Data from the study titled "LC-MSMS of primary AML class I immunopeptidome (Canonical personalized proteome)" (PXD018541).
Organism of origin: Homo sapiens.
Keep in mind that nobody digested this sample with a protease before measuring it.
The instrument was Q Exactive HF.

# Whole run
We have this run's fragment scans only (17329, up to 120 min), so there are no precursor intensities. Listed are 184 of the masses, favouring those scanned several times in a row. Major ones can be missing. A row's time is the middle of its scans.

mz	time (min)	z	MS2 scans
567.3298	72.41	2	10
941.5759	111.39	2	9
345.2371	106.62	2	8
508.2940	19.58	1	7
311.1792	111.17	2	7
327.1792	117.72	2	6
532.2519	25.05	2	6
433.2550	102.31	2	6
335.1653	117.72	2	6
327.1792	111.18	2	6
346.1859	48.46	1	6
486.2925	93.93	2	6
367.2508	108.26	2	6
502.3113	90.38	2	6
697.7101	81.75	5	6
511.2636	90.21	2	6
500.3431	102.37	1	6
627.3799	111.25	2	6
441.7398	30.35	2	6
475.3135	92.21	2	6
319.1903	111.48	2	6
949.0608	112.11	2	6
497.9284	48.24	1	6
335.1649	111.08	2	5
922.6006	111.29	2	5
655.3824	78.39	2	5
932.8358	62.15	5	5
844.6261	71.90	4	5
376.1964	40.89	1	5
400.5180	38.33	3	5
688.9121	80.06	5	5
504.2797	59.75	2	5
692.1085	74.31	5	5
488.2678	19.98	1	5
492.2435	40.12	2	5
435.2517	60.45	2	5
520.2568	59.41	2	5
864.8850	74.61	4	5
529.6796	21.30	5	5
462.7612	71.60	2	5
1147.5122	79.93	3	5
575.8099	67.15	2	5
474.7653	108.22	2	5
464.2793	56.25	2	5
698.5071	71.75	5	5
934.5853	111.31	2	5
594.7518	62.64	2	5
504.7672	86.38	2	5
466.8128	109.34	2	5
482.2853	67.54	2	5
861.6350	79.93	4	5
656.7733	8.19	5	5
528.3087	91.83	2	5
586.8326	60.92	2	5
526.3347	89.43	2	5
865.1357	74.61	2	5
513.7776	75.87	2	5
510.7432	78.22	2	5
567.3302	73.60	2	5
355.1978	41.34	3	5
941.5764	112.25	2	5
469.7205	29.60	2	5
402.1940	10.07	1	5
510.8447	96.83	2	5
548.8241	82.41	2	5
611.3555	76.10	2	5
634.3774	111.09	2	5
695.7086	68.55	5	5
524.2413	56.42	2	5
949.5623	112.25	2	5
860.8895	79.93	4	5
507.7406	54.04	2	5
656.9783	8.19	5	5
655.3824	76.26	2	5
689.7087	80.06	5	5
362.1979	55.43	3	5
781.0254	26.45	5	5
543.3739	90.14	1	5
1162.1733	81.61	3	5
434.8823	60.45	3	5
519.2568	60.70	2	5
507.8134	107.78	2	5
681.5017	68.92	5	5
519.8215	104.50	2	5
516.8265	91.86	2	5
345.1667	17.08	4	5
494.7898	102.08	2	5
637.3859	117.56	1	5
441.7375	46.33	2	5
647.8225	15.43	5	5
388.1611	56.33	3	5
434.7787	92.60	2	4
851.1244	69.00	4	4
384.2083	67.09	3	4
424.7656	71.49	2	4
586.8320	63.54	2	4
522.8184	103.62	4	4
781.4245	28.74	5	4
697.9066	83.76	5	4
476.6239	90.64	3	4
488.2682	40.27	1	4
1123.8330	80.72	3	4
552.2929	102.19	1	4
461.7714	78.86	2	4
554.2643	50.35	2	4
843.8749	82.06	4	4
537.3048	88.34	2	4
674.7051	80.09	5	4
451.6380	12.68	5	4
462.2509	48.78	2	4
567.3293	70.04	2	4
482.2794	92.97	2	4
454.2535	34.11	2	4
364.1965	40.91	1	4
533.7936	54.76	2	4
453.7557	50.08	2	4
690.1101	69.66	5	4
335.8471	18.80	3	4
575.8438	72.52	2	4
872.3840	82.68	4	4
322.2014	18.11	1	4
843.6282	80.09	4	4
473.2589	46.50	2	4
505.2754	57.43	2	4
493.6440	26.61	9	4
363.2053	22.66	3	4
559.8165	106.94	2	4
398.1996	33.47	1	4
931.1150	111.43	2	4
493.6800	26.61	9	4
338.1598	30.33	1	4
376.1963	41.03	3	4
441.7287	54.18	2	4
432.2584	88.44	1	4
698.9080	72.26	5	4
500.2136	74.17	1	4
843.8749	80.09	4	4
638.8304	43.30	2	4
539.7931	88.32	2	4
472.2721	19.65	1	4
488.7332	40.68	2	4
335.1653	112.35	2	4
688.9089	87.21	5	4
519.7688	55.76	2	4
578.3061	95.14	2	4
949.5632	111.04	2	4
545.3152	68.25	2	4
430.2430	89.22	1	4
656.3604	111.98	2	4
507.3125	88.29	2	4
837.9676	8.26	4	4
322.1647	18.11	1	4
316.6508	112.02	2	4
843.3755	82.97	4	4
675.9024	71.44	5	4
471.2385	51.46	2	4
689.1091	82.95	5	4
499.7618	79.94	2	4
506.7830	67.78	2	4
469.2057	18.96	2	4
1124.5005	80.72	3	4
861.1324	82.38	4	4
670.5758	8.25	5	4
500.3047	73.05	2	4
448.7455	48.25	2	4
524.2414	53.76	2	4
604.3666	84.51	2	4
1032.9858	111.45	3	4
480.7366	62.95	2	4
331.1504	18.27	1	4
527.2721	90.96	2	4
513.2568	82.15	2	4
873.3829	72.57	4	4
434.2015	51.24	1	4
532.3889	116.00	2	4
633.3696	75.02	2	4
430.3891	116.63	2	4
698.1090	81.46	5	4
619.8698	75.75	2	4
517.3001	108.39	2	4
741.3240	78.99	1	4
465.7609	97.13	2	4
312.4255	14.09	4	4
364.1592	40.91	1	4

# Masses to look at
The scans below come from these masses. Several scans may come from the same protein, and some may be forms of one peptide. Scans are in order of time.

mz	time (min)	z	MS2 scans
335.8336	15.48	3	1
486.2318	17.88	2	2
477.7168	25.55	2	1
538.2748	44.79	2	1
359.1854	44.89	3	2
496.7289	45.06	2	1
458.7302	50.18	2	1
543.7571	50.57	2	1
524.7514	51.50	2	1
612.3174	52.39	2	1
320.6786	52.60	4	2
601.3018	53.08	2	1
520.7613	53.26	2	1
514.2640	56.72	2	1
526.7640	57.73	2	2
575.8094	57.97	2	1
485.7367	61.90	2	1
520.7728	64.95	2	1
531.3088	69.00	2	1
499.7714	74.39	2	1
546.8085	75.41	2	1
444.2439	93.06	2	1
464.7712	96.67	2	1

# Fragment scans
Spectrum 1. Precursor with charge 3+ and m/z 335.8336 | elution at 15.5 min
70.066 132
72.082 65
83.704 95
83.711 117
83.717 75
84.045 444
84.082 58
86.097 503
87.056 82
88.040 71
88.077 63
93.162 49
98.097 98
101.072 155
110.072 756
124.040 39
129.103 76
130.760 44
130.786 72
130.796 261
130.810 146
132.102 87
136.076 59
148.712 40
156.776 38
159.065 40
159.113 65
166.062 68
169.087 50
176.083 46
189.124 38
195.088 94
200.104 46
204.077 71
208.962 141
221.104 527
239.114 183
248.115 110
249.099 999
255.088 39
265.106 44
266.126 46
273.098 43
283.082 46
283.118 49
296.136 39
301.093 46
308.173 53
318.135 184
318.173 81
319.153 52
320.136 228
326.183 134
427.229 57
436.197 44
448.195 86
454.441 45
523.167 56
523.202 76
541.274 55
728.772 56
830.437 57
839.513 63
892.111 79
Fragment ions:
- y1+ +L, 132.102
- y2+ +G, 189.124
- y3+ +H, 326.183
- y4+ +T, 427.229
- y5+ +N, 541.274
- b2+ +QH, 266.126
- b3++ +A, 169.087
- y3-H2O+, 308.173
- b2-H2O+, 248.115
- b2-NH3+, 249.099
- b3-H2O+, 319.153
- b3-NH3+, 320.136
- b4-NH3+, 448.195
- a1+, 101.072
- internal-HG, 195.088
- internal-AQ, 200.104
- internal-TH-H2O, 221.104
- internal-TH, 239.114
- internal-THG, 296.136
- imm(Q-NH3), 84.045
- imm(L/I), 86.097
- imm(N), 87.056
- imm(H), 110.072
Interpretation: QHAQNTHGL, probability 99%

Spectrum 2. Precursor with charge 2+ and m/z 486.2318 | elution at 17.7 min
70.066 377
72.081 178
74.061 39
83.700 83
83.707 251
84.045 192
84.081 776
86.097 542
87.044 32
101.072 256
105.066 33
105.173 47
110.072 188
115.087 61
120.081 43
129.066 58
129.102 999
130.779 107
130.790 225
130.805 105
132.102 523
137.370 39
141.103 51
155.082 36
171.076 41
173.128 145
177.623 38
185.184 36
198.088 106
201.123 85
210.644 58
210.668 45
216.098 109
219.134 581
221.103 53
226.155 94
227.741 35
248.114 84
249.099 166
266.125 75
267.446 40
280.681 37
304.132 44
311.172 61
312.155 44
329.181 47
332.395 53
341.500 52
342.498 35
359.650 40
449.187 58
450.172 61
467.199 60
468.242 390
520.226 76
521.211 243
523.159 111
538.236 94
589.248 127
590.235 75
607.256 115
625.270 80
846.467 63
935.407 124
Fragment ions:
- y1+ +L, 132.102
- y2+ +S, 219.134
- b2+ +QH, 266.125
- b4+ +SN, 467.199
- b5+ +A, 538.236
- b6+ +S, 625.270
- y2-H2O+, 201.123
- y3-H2O+, 329.181
- b2-H2O+, 248.114
- b2-NH3+, 249.099
- b4-H2O+, 449.187
- b4-NH3+, 450.172
- b5-H2O+, 520.226
- b5-NH3+, 521.211
- b6-H2O+, 607.256
- b6-H2O++, 304.132
- a1+, 101.072
- imm(Q-NH3), 84.045
- imm(L/I), 86.097
- imm(H), 110.072
Interpretation: QHSNASQSL, probability 99%

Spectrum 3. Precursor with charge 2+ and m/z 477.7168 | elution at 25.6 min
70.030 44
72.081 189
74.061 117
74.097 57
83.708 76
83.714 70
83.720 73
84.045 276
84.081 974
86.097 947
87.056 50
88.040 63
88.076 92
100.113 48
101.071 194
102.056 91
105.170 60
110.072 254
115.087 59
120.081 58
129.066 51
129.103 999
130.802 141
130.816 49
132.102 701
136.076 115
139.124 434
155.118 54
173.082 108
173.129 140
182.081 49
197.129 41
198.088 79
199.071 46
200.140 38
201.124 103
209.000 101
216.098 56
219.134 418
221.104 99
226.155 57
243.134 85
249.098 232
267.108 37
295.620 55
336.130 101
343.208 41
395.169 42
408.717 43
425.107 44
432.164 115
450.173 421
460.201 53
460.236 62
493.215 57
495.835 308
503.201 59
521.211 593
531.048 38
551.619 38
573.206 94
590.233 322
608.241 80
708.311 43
Relative to scan 2, the neutral mass is about 17.03 Da lighter. Recurring here: scan 2's y1+ and y2+. Shifted by that mass: that scan's b2+ to 249.098, b4+ to 450.173, b5+ to 521.211, b6+ to 608.241.
Fragment ions:
- y1+ +L, 132.102
- y2+ +S, 219.134
- b2+ +(-17.03)-QH, 249.098
- b3+ +S, 336.130
- b4+ +N, 450.173
- b5+ +A, 521.211
- b6+ +S, 608.241
- y2-H2O+, 201.124
- b4-H2O+, 432.164
- b5-H2O+, 503.201
- b6-H2O+, 590.233
- b6-H2O++, 295.620
- a1+, 84.045
- a2+, 221.104
- a5+, 493.215
- internal-SQ-H2O, 198.088
- internal-SQ, 216.098
- imm(L/I), 86.097
- imm(N), 87.056
- imm(Q), 101.071
- imm(H), 110.072
Interpretation: (-17.03)-QHSNASQSL, probability 99%

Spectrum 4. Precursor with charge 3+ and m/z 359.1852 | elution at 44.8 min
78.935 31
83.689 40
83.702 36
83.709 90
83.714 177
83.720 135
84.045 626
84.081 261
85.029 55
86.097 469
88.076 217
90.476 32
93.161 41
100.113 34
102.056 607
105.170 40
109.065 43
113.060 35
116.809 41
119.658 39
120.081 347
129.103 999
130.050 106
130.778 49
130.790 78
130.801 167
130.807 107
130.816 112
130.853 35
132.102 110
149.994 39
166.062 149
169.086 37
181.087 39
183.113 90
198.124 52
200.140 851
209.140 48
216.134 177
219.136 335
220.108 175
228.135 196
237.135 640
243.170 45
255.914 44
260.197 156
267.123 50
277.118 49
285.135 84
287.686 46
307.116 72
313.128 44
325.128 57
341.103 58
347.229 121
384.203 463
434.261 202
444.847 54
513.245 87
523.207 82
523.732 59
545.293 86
Fragment ions:
- y1+ +L, 132.102
- y2+ +K, 260.197
- y3+ +S, 347.229
- y4+ +S, 434.261
- b2+ +VH, 237.135
- b3+ +F, 384.203
- b4+ +E, 513.245
- y2-NH3+, 243.170
- y5-H2O+, 545.293
- a2+, 209.140
- imm(E-H2O), 84.045
- imm(K-NH3), 84.081
- imm(L/I), 86.097
- imm(E), 102.056
- imm(F), 120.081
Interpretation: VHFEESSKL, probability 99%

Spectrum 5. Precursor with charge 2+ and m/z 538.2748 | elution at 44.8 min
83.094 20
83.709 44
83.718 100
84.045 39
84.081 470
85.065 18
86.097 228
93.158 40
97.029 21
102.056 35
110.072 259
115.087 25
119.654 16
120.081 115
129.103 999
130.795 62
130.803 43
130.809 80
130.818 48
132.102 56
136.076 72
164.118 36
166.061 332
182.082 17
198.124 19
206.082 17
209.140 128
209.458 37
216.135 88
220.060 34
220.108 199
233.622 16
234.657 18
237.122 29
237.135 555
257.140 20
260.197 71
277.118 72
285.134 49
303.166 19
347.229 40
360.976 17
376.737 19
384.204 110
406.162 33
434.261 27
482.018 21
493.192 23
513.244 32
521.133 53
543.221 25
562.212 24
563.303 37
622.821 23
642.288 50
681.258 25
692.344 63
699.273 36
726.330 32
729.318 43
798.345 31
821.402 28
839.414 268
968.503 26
The same neutral mass as scan 4, in a different charge state and at about the same time. Recurring here: scan 4's b2+, b3+, b4+, y1+, y2+, y3+ and y4+.
Fragment ions:
- y1+ +L, 132.102
- y2+ +K, 260.197
- y3+ +S, 347.229
- y4+ +S, 434.261
- y5+ +E, 563.303
- y6+ +E, 692.344
- y7+ +F, 839.414
- b2+ +VH, 237.135
- b3+ +F, 384.204
- b4+ +E, 513.244
- b5+ +E, 642.288
- b6+ +S, 729.318
- y7-H2O+, 821.402
- b7-H2O+, 798.345
- a2+, 209.140
- internal-SSK, 303.166
- internal-FEE, 406.162
- internal-FEES, 493.192
- internal-HFEE, 543.221
- imm(E-H2O), 84.045
- imm(K-NH3), 84.081
- imm(L/I), 86.097
- imm(E), 102.056
- imm(H), 110.072
- imm(F), 120.081
Interpretation: VHFEESSKL, probability 99%

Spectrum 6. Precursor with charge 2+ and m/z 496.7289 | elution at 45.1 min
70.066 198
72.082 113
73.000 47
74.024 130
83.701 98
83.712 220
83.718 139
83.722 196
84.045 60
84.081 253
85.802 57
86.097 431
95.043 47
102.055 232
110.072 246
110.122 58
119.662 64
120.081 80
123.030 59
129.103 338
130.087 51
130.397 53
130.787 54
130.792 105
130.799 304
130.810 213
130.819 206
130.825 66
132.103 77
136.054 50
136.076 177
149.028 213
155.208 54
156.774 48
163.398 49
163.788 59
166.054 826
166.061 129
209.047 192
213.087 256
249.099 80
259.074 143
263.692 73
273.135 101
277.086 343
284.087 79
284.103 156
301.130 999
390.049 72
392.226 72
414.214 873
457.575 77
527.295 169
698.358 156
Fragment ions:
- y1+ +M(+15.99), 166.054
- b2+ +YH, 301.130
- b3+ +I, 414.214
- b4+ +L, 527.295
- b6+ +GN, 698.358
- y2-H2O+, 277.086
- a2+, 273.135
- imm(E-H2O), 84.045
- imm(L/I), 86.097
- imm(E), 102.055
- imm(H), 110.072
- imm(Y), 136.076
Interpretation: YHILGNEM(+15.99), probability 99%

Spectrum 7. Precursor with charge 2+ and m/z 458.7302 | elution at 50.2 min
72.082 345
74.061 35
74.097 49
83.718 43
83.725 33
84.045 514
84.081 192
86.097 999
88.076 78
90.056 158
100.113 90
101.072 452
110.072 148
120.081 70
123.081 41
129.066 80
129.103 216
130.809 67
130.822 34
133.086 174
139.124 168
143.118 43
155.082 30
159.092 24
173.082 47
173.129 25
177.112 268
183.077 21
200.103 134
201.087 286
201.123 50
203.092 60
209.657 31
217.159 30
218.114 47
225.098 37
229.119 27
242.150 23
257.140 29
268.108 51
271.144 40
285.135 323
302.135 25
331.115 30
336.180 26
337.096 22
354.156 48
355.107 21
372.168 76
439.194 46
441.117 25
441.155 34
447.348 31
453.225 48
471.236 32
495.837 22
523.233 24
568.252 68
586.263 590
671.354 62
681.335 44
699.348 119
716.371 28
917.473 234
Fragment ions:
- y1+ +A, 90.056
- y2+ +Q, 218.114
- b2+ +FH, 285.135
- b3+ +S, 372.168
- b4+ +V, 471.236
- b5+ +D, 586.263
- b6+ +I, 699.348
- y2-H2O+, 200.103
- y2-NH3+, 201.087
- b3-H2O+, 354.156
- b4-H2O+, 453.225
- b5-H2O+, 568.252
- b6-H2O+, 681.335
- a2+, 257.140
- a6+, 671.354
- internal-DI-CO, 201.123
- internal-HS, 225.098
- internal-DI, 229.119
- internal-IQ, 242.150
- internal-SVD, 302.135
- internal-HSVD, 439.194
- imm(V), 72.082
- imm(Q-NH3), 84.045
- imm(L/I), 86.097
- imm(Q), 101.072
- imm(H), 110.072
- imm(F), 120.081
Interpretation: FHSVDIQA, probability 99%

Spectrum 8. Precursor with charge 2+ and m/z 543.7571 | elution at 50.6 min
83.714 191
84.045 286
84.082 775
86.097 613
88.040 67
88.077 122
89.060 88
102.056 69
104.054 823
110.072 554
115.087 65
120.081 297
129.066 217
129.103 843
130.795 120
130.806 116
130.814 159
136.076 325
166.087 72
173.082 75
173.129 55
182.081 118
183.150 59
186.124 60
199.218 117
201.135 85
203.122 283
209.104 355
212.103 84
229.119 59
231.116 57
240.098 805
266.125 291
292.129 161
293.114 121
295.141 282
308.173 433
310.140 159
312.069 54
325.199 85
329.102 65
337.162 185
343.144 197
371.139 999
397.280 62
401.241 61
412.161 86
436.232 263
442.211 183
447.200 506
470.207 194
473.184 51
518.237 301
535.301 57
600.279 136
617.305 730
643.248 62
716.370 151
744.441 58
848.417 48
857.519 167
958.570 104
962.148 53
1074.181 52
Fragment ions:
- y1+ +Y, 182.081
- y2+ +Q, 310.140
- y3+ +H, 447.200
- y4+ +A, 518.237
- y5+ +V, 617.305
- y6+ +V, 716.370
- b2+ +(-17.03)-QQ, 240.098
- b3+ +M, 371.139
- b4+ +V, 470.207
- y2-H2O+, 292.129
- y2-NH3+, 293.114
- y5-NH3+, 600.279
- a1+, 84.045
- a2+, 212.103
- a3+, 343.144
- a4+, 442.211
- internal-MV-CO, 203.122
- internal-AH, 209.104
- internal-MV, 231.116
- internal-HQ, 266.125
- internal-VAH, 308.173
- internal-AHQ, 337.162
- internal-VAHQ, 436.232
- imm(M), 104.054
- imm(H), 110.072
- imm(Y), 136.076
Interpretation: (-17.03)-QQMVVAHQY, probability 99%

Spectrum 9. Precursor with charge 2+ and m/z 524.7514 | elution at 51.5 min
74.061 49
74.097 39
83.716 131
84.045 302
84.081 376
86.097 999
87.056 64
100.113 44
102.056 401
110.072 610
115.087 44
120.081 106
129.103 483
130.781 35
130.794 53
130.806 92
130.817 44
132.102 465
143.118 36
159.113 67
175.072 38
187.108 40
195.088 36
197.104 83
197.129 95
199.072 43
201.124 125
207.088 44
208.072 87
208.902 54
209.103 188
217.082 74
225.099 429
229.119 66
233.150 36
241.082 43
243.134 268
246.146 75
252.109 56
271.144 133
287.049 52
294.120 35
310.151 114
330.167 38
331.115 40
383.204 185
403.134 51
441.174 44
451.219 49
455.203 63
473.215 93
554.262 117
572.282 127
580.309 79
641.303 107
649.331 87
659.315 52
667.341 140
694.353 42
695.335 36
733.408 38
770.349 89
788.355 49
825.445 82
Fragment ions:
- y1+ +L, 132.102
- b2+ +AH, 209.103
- b3+ +T, 310.151
- b4+ +Y, 473.215
- b5+ +V, 572.282
- b6+ +S, 659.315
- b7+ +E, 788.355
- y2-H2O+, 243.134
- b4-H2O+, 455.203
- b6-H2O+, 641.303
- b7-H2O+, 770.349
- internal-VS-CO, 159.113
- internal-VS, 187.108
- internal-SE-H2O, 199.072
- internal-SE, 217.082
- internal-TYVS, 451.219
- imm(T), 74.061
- imm(E-H2O), 84.045
- imm(L/I), 86.097
- imm(E), 102.056
- imm(H), 110.072
Interpretation: AHTYVSEEL, probability 99%
Looks chimeric with: SHSELIHNL, 2+, precursor 525.27. Ions: b2+ 225.099, y2+ 246.146, y3+ 383.204, b4+ 441.174, b6+ 667.341, y7+ 825.445

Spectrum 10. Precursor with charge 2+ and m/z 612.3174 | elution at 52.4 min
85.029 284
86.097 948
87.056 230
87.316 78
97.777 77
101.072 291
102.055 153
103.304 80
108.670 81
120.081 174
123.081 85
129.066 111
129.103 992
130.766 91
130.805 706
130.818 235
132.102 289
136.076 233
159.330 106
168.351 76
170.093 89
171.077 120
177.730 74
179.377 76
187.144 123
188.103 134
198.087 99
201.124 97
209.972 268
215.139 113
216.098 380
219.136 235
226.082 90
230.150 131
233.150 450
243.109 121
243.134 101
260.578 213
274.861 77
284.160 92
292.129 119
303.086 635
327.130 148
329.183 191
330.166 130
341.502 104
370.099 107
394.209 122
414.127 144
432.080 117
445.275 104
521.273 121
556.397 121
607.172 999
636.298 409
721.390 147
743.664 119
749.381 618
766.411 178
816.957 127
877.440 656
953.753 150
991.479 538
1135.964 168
Fragment ions:
- y1+ +I, 132.102
- y2+ +T, 233.150
- b2+ +KT, 230.150
- b4+ +YQ, 521.273
- b5+ +D, 636.298
- b6+ +I, 749.381
- b7+ +Q, 877.440
- b8+ +N, 991.479
- y2-H2O+, 215.139
- y3-H2O+, 329.183
- y3-NH3+, 330.166
- a6+, 721.390
- imm(L/I), 86.097
- imm(N), 87.056
- imm(Q), 101.072
- imm(Y), 136.076
Interpretation: KTYQDIQNTI, probability 99%

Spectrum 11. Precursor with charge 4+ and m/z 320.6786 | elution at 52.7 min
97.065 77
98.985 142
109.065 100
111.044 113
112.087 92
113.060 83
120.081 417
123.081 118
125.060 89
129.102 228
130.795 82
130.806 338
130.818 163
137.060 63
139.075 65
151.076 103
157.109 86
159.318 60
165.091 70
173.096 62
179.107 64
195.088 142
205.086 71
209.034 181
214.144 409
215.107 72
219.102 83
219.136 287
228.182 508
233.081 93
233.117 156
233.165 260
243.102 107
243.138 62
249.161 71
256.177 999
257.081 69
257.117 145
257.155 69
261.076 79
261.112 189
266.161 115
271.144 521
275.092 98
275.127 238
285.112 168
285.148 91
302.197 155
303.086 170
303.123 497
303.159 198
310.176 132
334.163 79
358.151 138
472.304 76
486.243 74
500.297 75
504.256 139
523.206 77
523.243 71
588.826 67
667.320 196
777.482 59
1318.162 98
Fragment ions:
- y2+ +KY, 310.176
- y4+ +GH, 504.256
- y5+ +Y, 667.320
- y5++, 334.163
- b2+ +RV, 256.177
- b4+ +PF, 500.297
- y4-H2O+, 486.243
- a2+, 228.182
- a4+, 472.304
- internal-YGH, 358.151
- imm(R-NH3), 112.087
- imm(F), 120.081
Interpretation: RVPFIYGHKY, probability 99%

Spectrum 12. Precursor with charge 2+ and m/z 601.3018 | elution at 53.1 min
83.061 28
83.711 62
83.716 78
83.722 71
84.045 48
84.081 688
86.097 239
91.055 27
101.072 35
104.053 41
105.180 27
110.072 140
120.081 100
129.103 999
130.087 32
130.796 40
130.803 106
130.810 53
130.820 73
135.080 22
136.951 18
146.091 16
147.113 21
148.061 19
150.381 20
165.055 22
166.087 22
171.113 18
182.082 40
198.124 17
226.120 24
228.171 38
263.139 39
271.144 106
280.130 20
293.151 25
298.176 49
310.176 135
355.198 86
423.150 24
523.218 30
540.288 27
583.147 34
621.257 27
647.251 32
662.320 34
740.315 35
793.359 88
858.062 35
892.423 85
Fragment ions:
- y1+ +Y, 182.082
- y2+ +K, 310.176
- y4+ +MV, 540.288
- b6+, 662.320
- b7+ +M, 793.359
- b8+ +V, 892.423
- y2-NH3+, 293.151
- b2-H2O+, 198.124
- imm(E-H2O), 84.045
- imm(K-NH3), 84.081
- imm(M), 104.053
Interpretation: KSMESVMVKY, probability 90%

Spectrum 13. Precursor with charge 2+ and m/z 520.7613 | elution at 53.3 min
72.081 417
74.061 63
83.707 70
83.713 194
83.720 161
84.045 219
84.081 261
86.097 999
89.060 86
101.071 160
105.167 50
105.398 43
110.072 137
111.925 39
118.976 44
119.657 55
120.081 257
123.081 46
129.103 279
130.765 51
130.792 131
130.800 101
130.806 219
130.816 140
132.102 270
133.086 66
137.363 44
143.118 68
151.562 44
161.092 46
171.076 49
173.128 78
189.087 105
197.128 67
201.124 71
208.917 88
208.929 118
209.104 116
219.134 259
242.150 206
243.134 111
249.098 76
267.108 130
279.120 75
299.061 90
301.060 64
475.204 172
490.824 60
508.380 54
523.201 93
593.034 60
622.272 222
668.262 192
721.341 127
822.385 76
Fragment ions:
- y1+ +L, 132.102
- y2+ +S, 219.134
- b2+ +AH, 209.104
- b4+ +EH, 475.204
- b5+ +F, 622.272
- b6+ +V, 721.341
- b7+ +T, 822.385
- y2-H2O+, 201.124
- internal-TS-CO, 161.092
- internal-TS-H2O, 171.076
- internal-TS, 189.087
- internal-HE-H2O, 249.098
- internal-HE, 267.108
- imm(V), 72.081
- imm(T), 74.061
- imm(E-H2O), 84.045
- imm(L/I), 86.097
- imm(H), 110.072
- imm(F), 120.081
Interpretation: AHEHFVTSL, probability 99%

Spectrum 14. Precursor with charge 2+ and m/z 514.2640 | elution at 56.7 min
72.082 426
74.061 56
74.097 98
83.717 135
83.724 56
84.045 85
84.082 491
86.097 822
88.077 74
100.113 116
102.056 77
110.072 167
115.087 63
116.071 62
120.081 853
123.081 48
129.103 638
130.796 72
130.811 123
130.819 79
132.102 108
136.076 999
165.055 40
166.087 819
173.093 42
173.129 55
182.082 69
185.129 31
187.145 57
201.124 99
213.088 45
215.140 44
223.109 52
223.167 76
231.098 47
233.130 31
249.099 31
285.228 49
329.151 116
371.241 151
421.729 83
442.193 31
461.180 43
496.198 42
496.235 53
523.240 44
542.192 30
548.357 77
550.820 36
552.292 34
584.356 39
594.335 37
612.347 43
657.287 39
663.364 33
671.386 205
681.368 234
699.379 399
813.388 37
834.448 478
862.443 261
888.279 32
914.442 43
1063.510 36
Fragment ions:
- y1+ +F, 166.087
- y2+ +Y, 329.151
- y6+, 657.287
- y7+ +R, 813.388
- y8+ +T, 914.442
- b2+ +LT, 215.140
- b3+ +R, 371.241
- b6+ +PGS, 612.347
- b7+ +S, 699.379
- b8+ +Y, 862.443
- b6-H2O+, 594.335
- b7-H2O+, 681.368
- a2+, 187.145
- a6+, 584.356
- a7+, 671.386
- a8+, 834.448
- imm(T), 74.061
- imm(L/I), 86.097
- imm(F), 120.081
- imm(Y), 136.076
Interpretation: LTRPGSSYF, probability 99%

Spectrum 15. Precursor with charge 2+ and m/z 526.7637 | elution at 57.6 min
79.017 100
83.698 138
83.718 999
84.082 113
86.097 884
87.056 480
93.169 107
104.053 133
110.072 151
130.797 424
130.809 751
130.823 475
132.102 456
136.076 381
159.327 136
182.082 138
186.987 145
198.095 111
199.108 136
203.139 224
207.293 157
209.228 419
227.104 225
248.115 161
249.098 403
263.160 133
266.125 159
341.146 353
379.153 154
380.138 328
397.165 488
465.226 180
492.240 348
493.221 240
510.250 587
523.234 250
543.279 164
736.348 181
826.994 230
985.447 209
Fragment ions:
- y1+ +L, 132.102
- y2+ +A, 203.139
- y5+ +PEN, 543.279
- b2+ +QH, 266.125
- b3+ +M, 397.165
- b4+ +I, 510.250
- b6+ +PE, 736.348
- b2-H2O+, 248.115
- b2-NH3+, 249.098
- b3-H2O+, 379.153
- b3-NH3+, 380.138
- b4-H2O+, 492.240
- b4-NH3+, 493.221
- internal-PE-CO, 199.108
- internal-PE, 227.104
- internal-PEN, 341.146
- imm(L/I), 86.097
- imm(N), 87.056
- imm(M), 104.053
- imm(H), 110.072
Interpretation: QHMIPENAL, probability 99%

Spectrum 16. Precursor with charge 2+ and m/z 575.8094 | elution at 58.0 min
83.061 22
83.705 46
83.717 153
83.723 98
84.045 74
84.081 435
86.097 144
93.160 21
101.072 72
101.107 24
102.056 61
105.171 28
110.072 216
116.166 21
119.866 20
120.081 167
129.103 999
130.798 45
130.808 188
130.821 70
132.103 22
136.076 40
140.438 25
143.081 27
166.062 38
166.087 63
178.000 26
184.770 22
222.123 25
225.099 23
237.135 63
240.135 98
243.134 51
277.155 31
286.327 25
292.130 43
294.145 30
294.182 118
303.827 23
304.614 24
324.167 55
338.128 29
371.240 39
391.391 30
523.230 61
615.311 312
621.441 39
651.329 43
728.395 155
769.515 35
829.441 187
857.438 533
Fragment ions:
- y1+ +F, 166.087
- y2+ +K, 294.182
- b3+ +LTR, 371.240
- b5+ +ED, 615.311
- b6+ +L, 728.395
- b7+ +E, 857.438
- y2-NH3+, 277.155
- a7+, 829.441
- imm(E-H2O), 84.045
- imm(K-NH3), 84.081
- imm(L/I), 86.097
- imm(K), 101.107
- imm(E), 102.056
- imm(F), 120.081
Interpretation: LTREDLEKF, probability 99%

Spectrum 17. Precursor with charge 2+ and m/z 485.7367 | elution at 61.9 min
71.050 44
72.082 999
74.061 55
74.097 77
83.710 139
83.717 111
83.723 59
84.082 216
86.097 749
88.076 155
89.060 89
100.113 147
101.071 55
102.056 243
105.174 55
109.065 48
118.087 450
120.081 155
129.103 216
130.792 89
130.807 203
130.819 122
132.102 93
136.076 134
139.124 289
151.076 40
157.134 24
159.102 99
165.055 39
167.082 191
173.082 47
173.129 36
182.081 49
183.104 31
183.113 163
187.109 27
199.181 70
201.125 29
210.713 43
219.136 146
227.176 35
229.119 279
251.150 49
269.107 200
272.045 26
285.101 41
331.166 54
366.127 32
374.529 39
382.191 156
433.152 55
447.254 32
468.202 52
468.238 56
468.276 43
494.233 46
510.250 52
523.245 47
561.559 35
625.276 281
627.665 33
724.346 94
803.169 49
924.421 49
Fragment ions:
- y1+ +V, 118.087
- b2+ +MH, 269.107
- b3+ +L, 382.191
- b4+ +Q, 510.250
- b5+ +D, 625.276
- b6+ +V, 724.346
- y2-H2O+, 229.119
- internal-HL, 251.150
- internal-HLQD, 494.233
- imm(V), 72.082
- imm(L/I), 86.097
- imm(Q), 101.071
- imm(E), 102.056
Interpretation: MHLQDVEV, probability 99%

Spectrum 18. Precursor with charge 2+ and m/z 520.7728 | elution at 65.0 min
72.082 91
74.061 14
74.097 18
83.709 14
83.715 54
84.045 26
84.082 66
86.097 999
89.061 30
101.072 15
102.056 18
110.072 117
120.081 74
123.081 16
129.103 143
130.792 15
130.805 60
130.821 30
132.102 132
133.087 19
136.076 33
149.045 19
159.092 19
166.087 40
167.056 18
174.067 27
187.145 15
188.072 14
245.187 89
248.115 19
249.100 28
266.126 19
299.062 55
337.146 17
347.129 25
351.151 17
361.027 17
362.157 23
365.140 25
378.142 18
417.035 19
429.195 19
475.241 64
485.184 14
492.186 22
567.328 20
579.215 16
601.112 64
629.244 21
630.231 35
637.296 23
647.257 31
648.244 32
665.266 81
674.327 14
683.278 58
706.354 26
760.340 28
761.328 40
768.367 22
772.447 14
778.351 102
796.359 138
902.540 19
Fragment ions:
- y1+ +L, 132.102
- y2+ +L, 245.187
- b2+ +QH, 266.126
- b6+, 683.278
- b7+ +L, 796.359
- b2-H2O+, 248.115
- b2-NH3+, 249.100
- b3-NH3+, 378.142
- b4-NH3+, 492.186
- b5-NH3+, 579.215
- b6-H2O+, 665.266
- b7-H2O+, 778.351
- a1+, 101.072
- a7+, 768.367
- imm(E-H2O), 84.045
- imm(L/I), 86.097
- imm(E), 102.056
- imm(H), 110.072
Interpretation: QHENSSLLL, probability 99%

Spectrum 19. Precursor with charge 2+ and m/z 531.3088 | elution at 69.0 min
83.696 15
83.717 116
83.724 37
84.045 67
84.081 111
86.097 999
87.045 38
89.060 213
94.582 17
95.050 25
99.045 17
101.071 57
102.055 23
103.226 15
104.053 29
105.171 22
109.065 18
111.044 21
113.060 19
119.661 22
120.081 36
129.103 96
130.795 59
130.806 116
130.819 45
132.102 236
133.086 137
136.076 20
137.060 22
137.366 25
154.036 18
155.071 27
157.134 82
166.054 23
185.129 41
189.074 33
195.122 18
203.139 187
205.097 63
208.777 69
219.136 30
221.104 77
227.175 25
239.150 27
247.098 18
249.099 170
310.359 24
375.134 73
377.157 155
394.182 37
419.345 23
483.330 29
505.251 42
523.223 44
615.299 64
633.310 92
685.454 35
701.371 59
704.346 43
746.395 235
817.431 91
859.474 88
Fragment ions:
- y1+ +L, 132.102
- y2+ +A, 203.139
- y6+, 685.454
- b2+ +(-17.03)-QH, 249.099
- b3+ +Q, 377.157
- b4+ +K, 505.251
- b5+ +Q, 633.310
- b6+ +L, 746.395
- b7+ +L, 859.474
- y2-H2O+, 185.129
- b5-H2O+, 615.299
- a1+, 84.045
- a2+, 221.104
- internal-LL, 227.175
- internal-KQLL, 483.330
- imm(K-NH3), 84.081
- imm(L/I), 86.097
- imm(Q), 101.071
Interpretation: (-17.03)-QHQKQLLAL, probability 65%; alternatively (-17.03)-QHQKQLIAL, probability 35%
Mass alone cannot separate the I and L versions.

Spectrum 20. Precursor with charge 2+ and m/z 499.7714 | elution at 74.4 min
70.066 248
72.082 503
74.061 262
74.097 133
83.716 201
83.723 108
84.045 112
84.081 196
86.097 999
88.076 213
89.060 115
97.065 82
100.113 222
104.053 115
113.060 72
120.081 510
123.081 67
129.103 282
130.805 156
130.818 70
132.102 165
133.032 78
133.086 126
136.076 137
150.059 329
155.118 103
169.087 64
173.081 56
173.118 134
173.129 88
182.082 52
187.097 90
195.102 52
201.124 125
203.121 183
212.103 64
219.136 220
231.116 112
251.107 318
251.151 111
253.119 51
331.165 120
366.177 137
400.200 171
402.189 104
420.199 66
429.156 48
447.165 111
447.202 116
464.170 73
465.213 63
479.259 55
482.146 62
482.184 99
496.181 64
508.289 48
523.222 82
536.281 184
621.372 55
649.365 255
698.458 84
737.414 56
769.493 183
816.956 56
Fragment ions:
- y1+ +M, 150.059
- y2+ +T, 251.107
- b2+ +LH, 251.151
- b3+ +D, 366.177
- b4+ +I, 479.259
- b5+ +G, 536.281
- b6+ +I, 649.365
- a5+, 508.289
- a6+, 621.372
- imm(V), 72.082
- imm(T), 74.061
- imm(L/I), 86.097
- imm(M), 104.053
Interpretation: LHDIGIVTM, probability 99%

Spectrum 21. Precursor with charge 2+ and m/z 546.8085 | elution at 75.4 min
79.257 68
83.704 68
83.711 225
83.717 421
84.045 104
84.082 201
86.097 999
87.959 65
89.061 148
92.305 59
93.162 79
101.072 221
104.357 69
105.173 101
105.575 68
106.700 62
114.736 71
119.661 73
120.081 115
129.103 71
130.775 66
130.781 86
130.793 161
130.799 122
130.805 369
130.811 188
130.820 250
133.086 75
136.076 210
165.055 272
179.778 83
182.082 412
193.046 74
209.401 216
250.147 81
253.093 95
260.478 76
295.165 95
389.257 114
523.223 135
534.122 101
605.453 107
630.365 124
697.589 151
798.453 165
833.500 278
Fragment ions:
- y1+ +Y, 182.082
- y2+ +I, 295.165
- b3+ +KLF, 389.257
- b6+ +PGS, 630.365
- b8+ +PA, 798.453
- imm(K-NH3), 84.082
- imm(L/I), 86.097
- imm(F), 120.081
- imm(Y), 136.076
Interpretation: KLFPGSPAIY, probability 90%

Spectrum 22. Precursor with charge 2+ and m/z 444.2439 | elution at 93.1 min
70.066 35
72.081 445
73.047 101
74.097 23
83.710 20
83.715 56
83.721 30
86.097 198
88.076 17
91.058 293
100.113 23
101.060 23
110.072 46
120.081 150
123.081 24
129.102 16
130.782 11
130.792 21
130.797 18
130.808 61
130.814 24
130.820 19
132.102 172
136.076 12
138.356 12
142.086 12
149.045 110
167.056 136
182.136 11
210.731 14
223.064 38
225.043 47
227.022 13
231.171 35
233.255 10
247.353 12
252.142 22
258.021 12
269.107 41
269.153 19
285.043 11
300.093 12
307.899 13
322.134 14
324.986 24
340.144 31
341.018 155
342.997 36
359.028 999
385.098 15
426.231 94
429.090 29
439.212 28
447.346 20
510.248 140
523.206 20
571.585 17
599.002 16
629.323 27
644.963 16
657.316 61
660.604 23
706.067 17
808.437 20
Fragment ions:
- y1+ +L, 132.102
- y2+ +V, 231.171
- b2+ +HM, 269.107
- b3+ +A, 340.144
- b4+ +V, 439.212
- b5+ +A, 510.248
- b6+ +F, 657.316
- b3-H2O+, 322.134
- a6+, 629.323
- imm(V), 72.081
- imm(L/I), 86.097
- imm(H), 110.072
- imm(F), 120.081
Interpretation: HMAVAFVL, probability 99%

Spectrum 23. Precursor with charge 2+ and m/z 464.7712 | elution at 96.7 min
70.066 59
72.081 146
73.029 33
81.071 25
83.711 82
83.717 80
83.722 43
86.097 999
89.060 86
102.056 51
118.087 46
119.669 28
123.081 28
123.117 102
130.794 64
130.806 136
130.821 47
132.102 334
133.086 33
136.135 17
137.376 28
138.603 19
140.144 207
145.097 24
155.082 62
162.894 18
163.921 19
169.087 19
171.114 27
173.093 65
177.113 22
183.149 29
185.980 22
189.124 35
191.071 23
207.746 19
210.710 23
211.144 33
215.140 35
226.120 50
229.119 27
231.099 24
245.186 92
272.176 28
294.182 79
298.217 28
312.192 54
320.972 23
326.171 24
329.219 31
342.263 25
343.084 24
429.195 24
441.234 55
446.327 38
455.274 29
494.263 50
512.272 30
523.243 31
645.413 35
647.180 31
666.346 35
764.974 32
Fragment ions:
- y1+ +L, 132.102
- y2+ +I, 245.186
- b2+ +TI, 215.140
- b3+ +P, 312.192
- b4+ +E, 441.234
- b5+ +A, 512.272
- b3-H2O+, 294.182
- b5-H2O+, 494.263
- b7-H2O+, 666.346
- internal-AT-CO, 145.097
- internal-AT-H2O, 155.082
- internal-AT, 173.093
- internal-IP-CO, 183.149
- internal-IP, 211.144
- imm(P), 70.066
- imm(L/I), 86.097
- imm(E), 102.056
Interpretation: TIPEAATIL, probability 95%

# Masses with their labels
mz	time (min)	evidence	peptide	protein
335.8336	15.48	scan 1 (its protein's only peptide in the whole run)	QHAQNTHGL	BCL11A (rests on one peptide)
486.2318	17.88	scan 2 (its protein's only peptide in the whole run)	QHSNASQSL	PPP6R1 (rests on one peptide)
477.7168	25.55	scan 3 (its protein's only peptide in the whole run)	(-17.03)-QHSNASQSL	PPP6R1 (rests on one peptide)
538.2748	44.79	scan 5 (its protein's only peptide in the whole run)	VHFEESSKL	XRCC6 (rests on one peptide)
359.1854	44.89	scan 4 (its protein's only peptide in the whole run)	VHFEESSKL	XRCC6 (rests on one peptide)
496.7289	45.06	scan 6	YHILGNEM(+15.99)	KLHL24
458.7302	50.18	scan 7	FHSVDIQA	RANBP2 (or a close relative)
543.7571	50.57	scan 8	(-17.03)-QQMVVAHQY	TNS3
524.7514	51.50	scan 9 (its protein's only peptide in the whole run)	AHTYVSEEL	ACCS (rests on one peptide)
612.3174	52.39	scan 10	KTYQDIQNTI	POLR2A
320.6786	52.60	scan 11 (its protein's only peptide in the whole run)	RVPFIYGHKY	TECR (rests on one peptide)
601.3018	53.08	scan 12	KSMESVMVKY	POLR2A
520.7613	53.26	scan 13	AHEHFVTSL	PAFAH1B1
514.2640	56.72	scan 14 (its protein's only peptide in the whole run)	LTRPGSSYF	DNAJC8 (rests on one peptide)
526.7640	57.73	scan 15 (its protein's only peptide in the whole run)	QHMIPENAL	NRBP1 (rests on one peptide)
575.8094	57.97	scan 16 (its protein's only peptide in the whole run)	LTREDLEKF	CTBP1 (or a close relative) (rests on one peptide)
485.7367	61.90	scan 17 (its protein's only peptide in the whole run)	MHLQDVEV	TRIM4 (rests on one peptide)
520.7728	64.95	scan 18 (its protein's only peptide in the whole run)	QHENSSLLL	BRCA1 (rests on one peptide)
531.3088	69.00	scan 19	(-17.03)-QHQKQLLAL (I or L uncertain)	TAOK2 (or a close relative)
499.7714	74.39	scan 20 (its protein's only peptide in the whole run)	LHDIGIVTM	ADA2 (rests on one peptide)
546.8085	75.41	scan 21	KLFPGSPAIY	RANBP2 (or a close relative)
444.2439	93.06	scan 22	HMAVAFVL	COX6C
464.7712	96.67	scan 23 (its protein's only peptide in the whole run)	TIPEAATIL	SPX (rests on one peptide)

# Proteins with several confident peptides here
- Scans 7 and 21: 2 peptides of E3 SUMO-protein ligase RanBP2 (RANBP2, P49792). These scans cover residues 123-132 and 633-640 of its 3224 residues. Each could also come from a close relative.
- Scans 10 and 12: 2 peptides of DNA-directed RNA polymerase II subunit RPB1 (POLR2A, P24928). These scans cover residues 697-706 and 866-875 of its 1970 residues.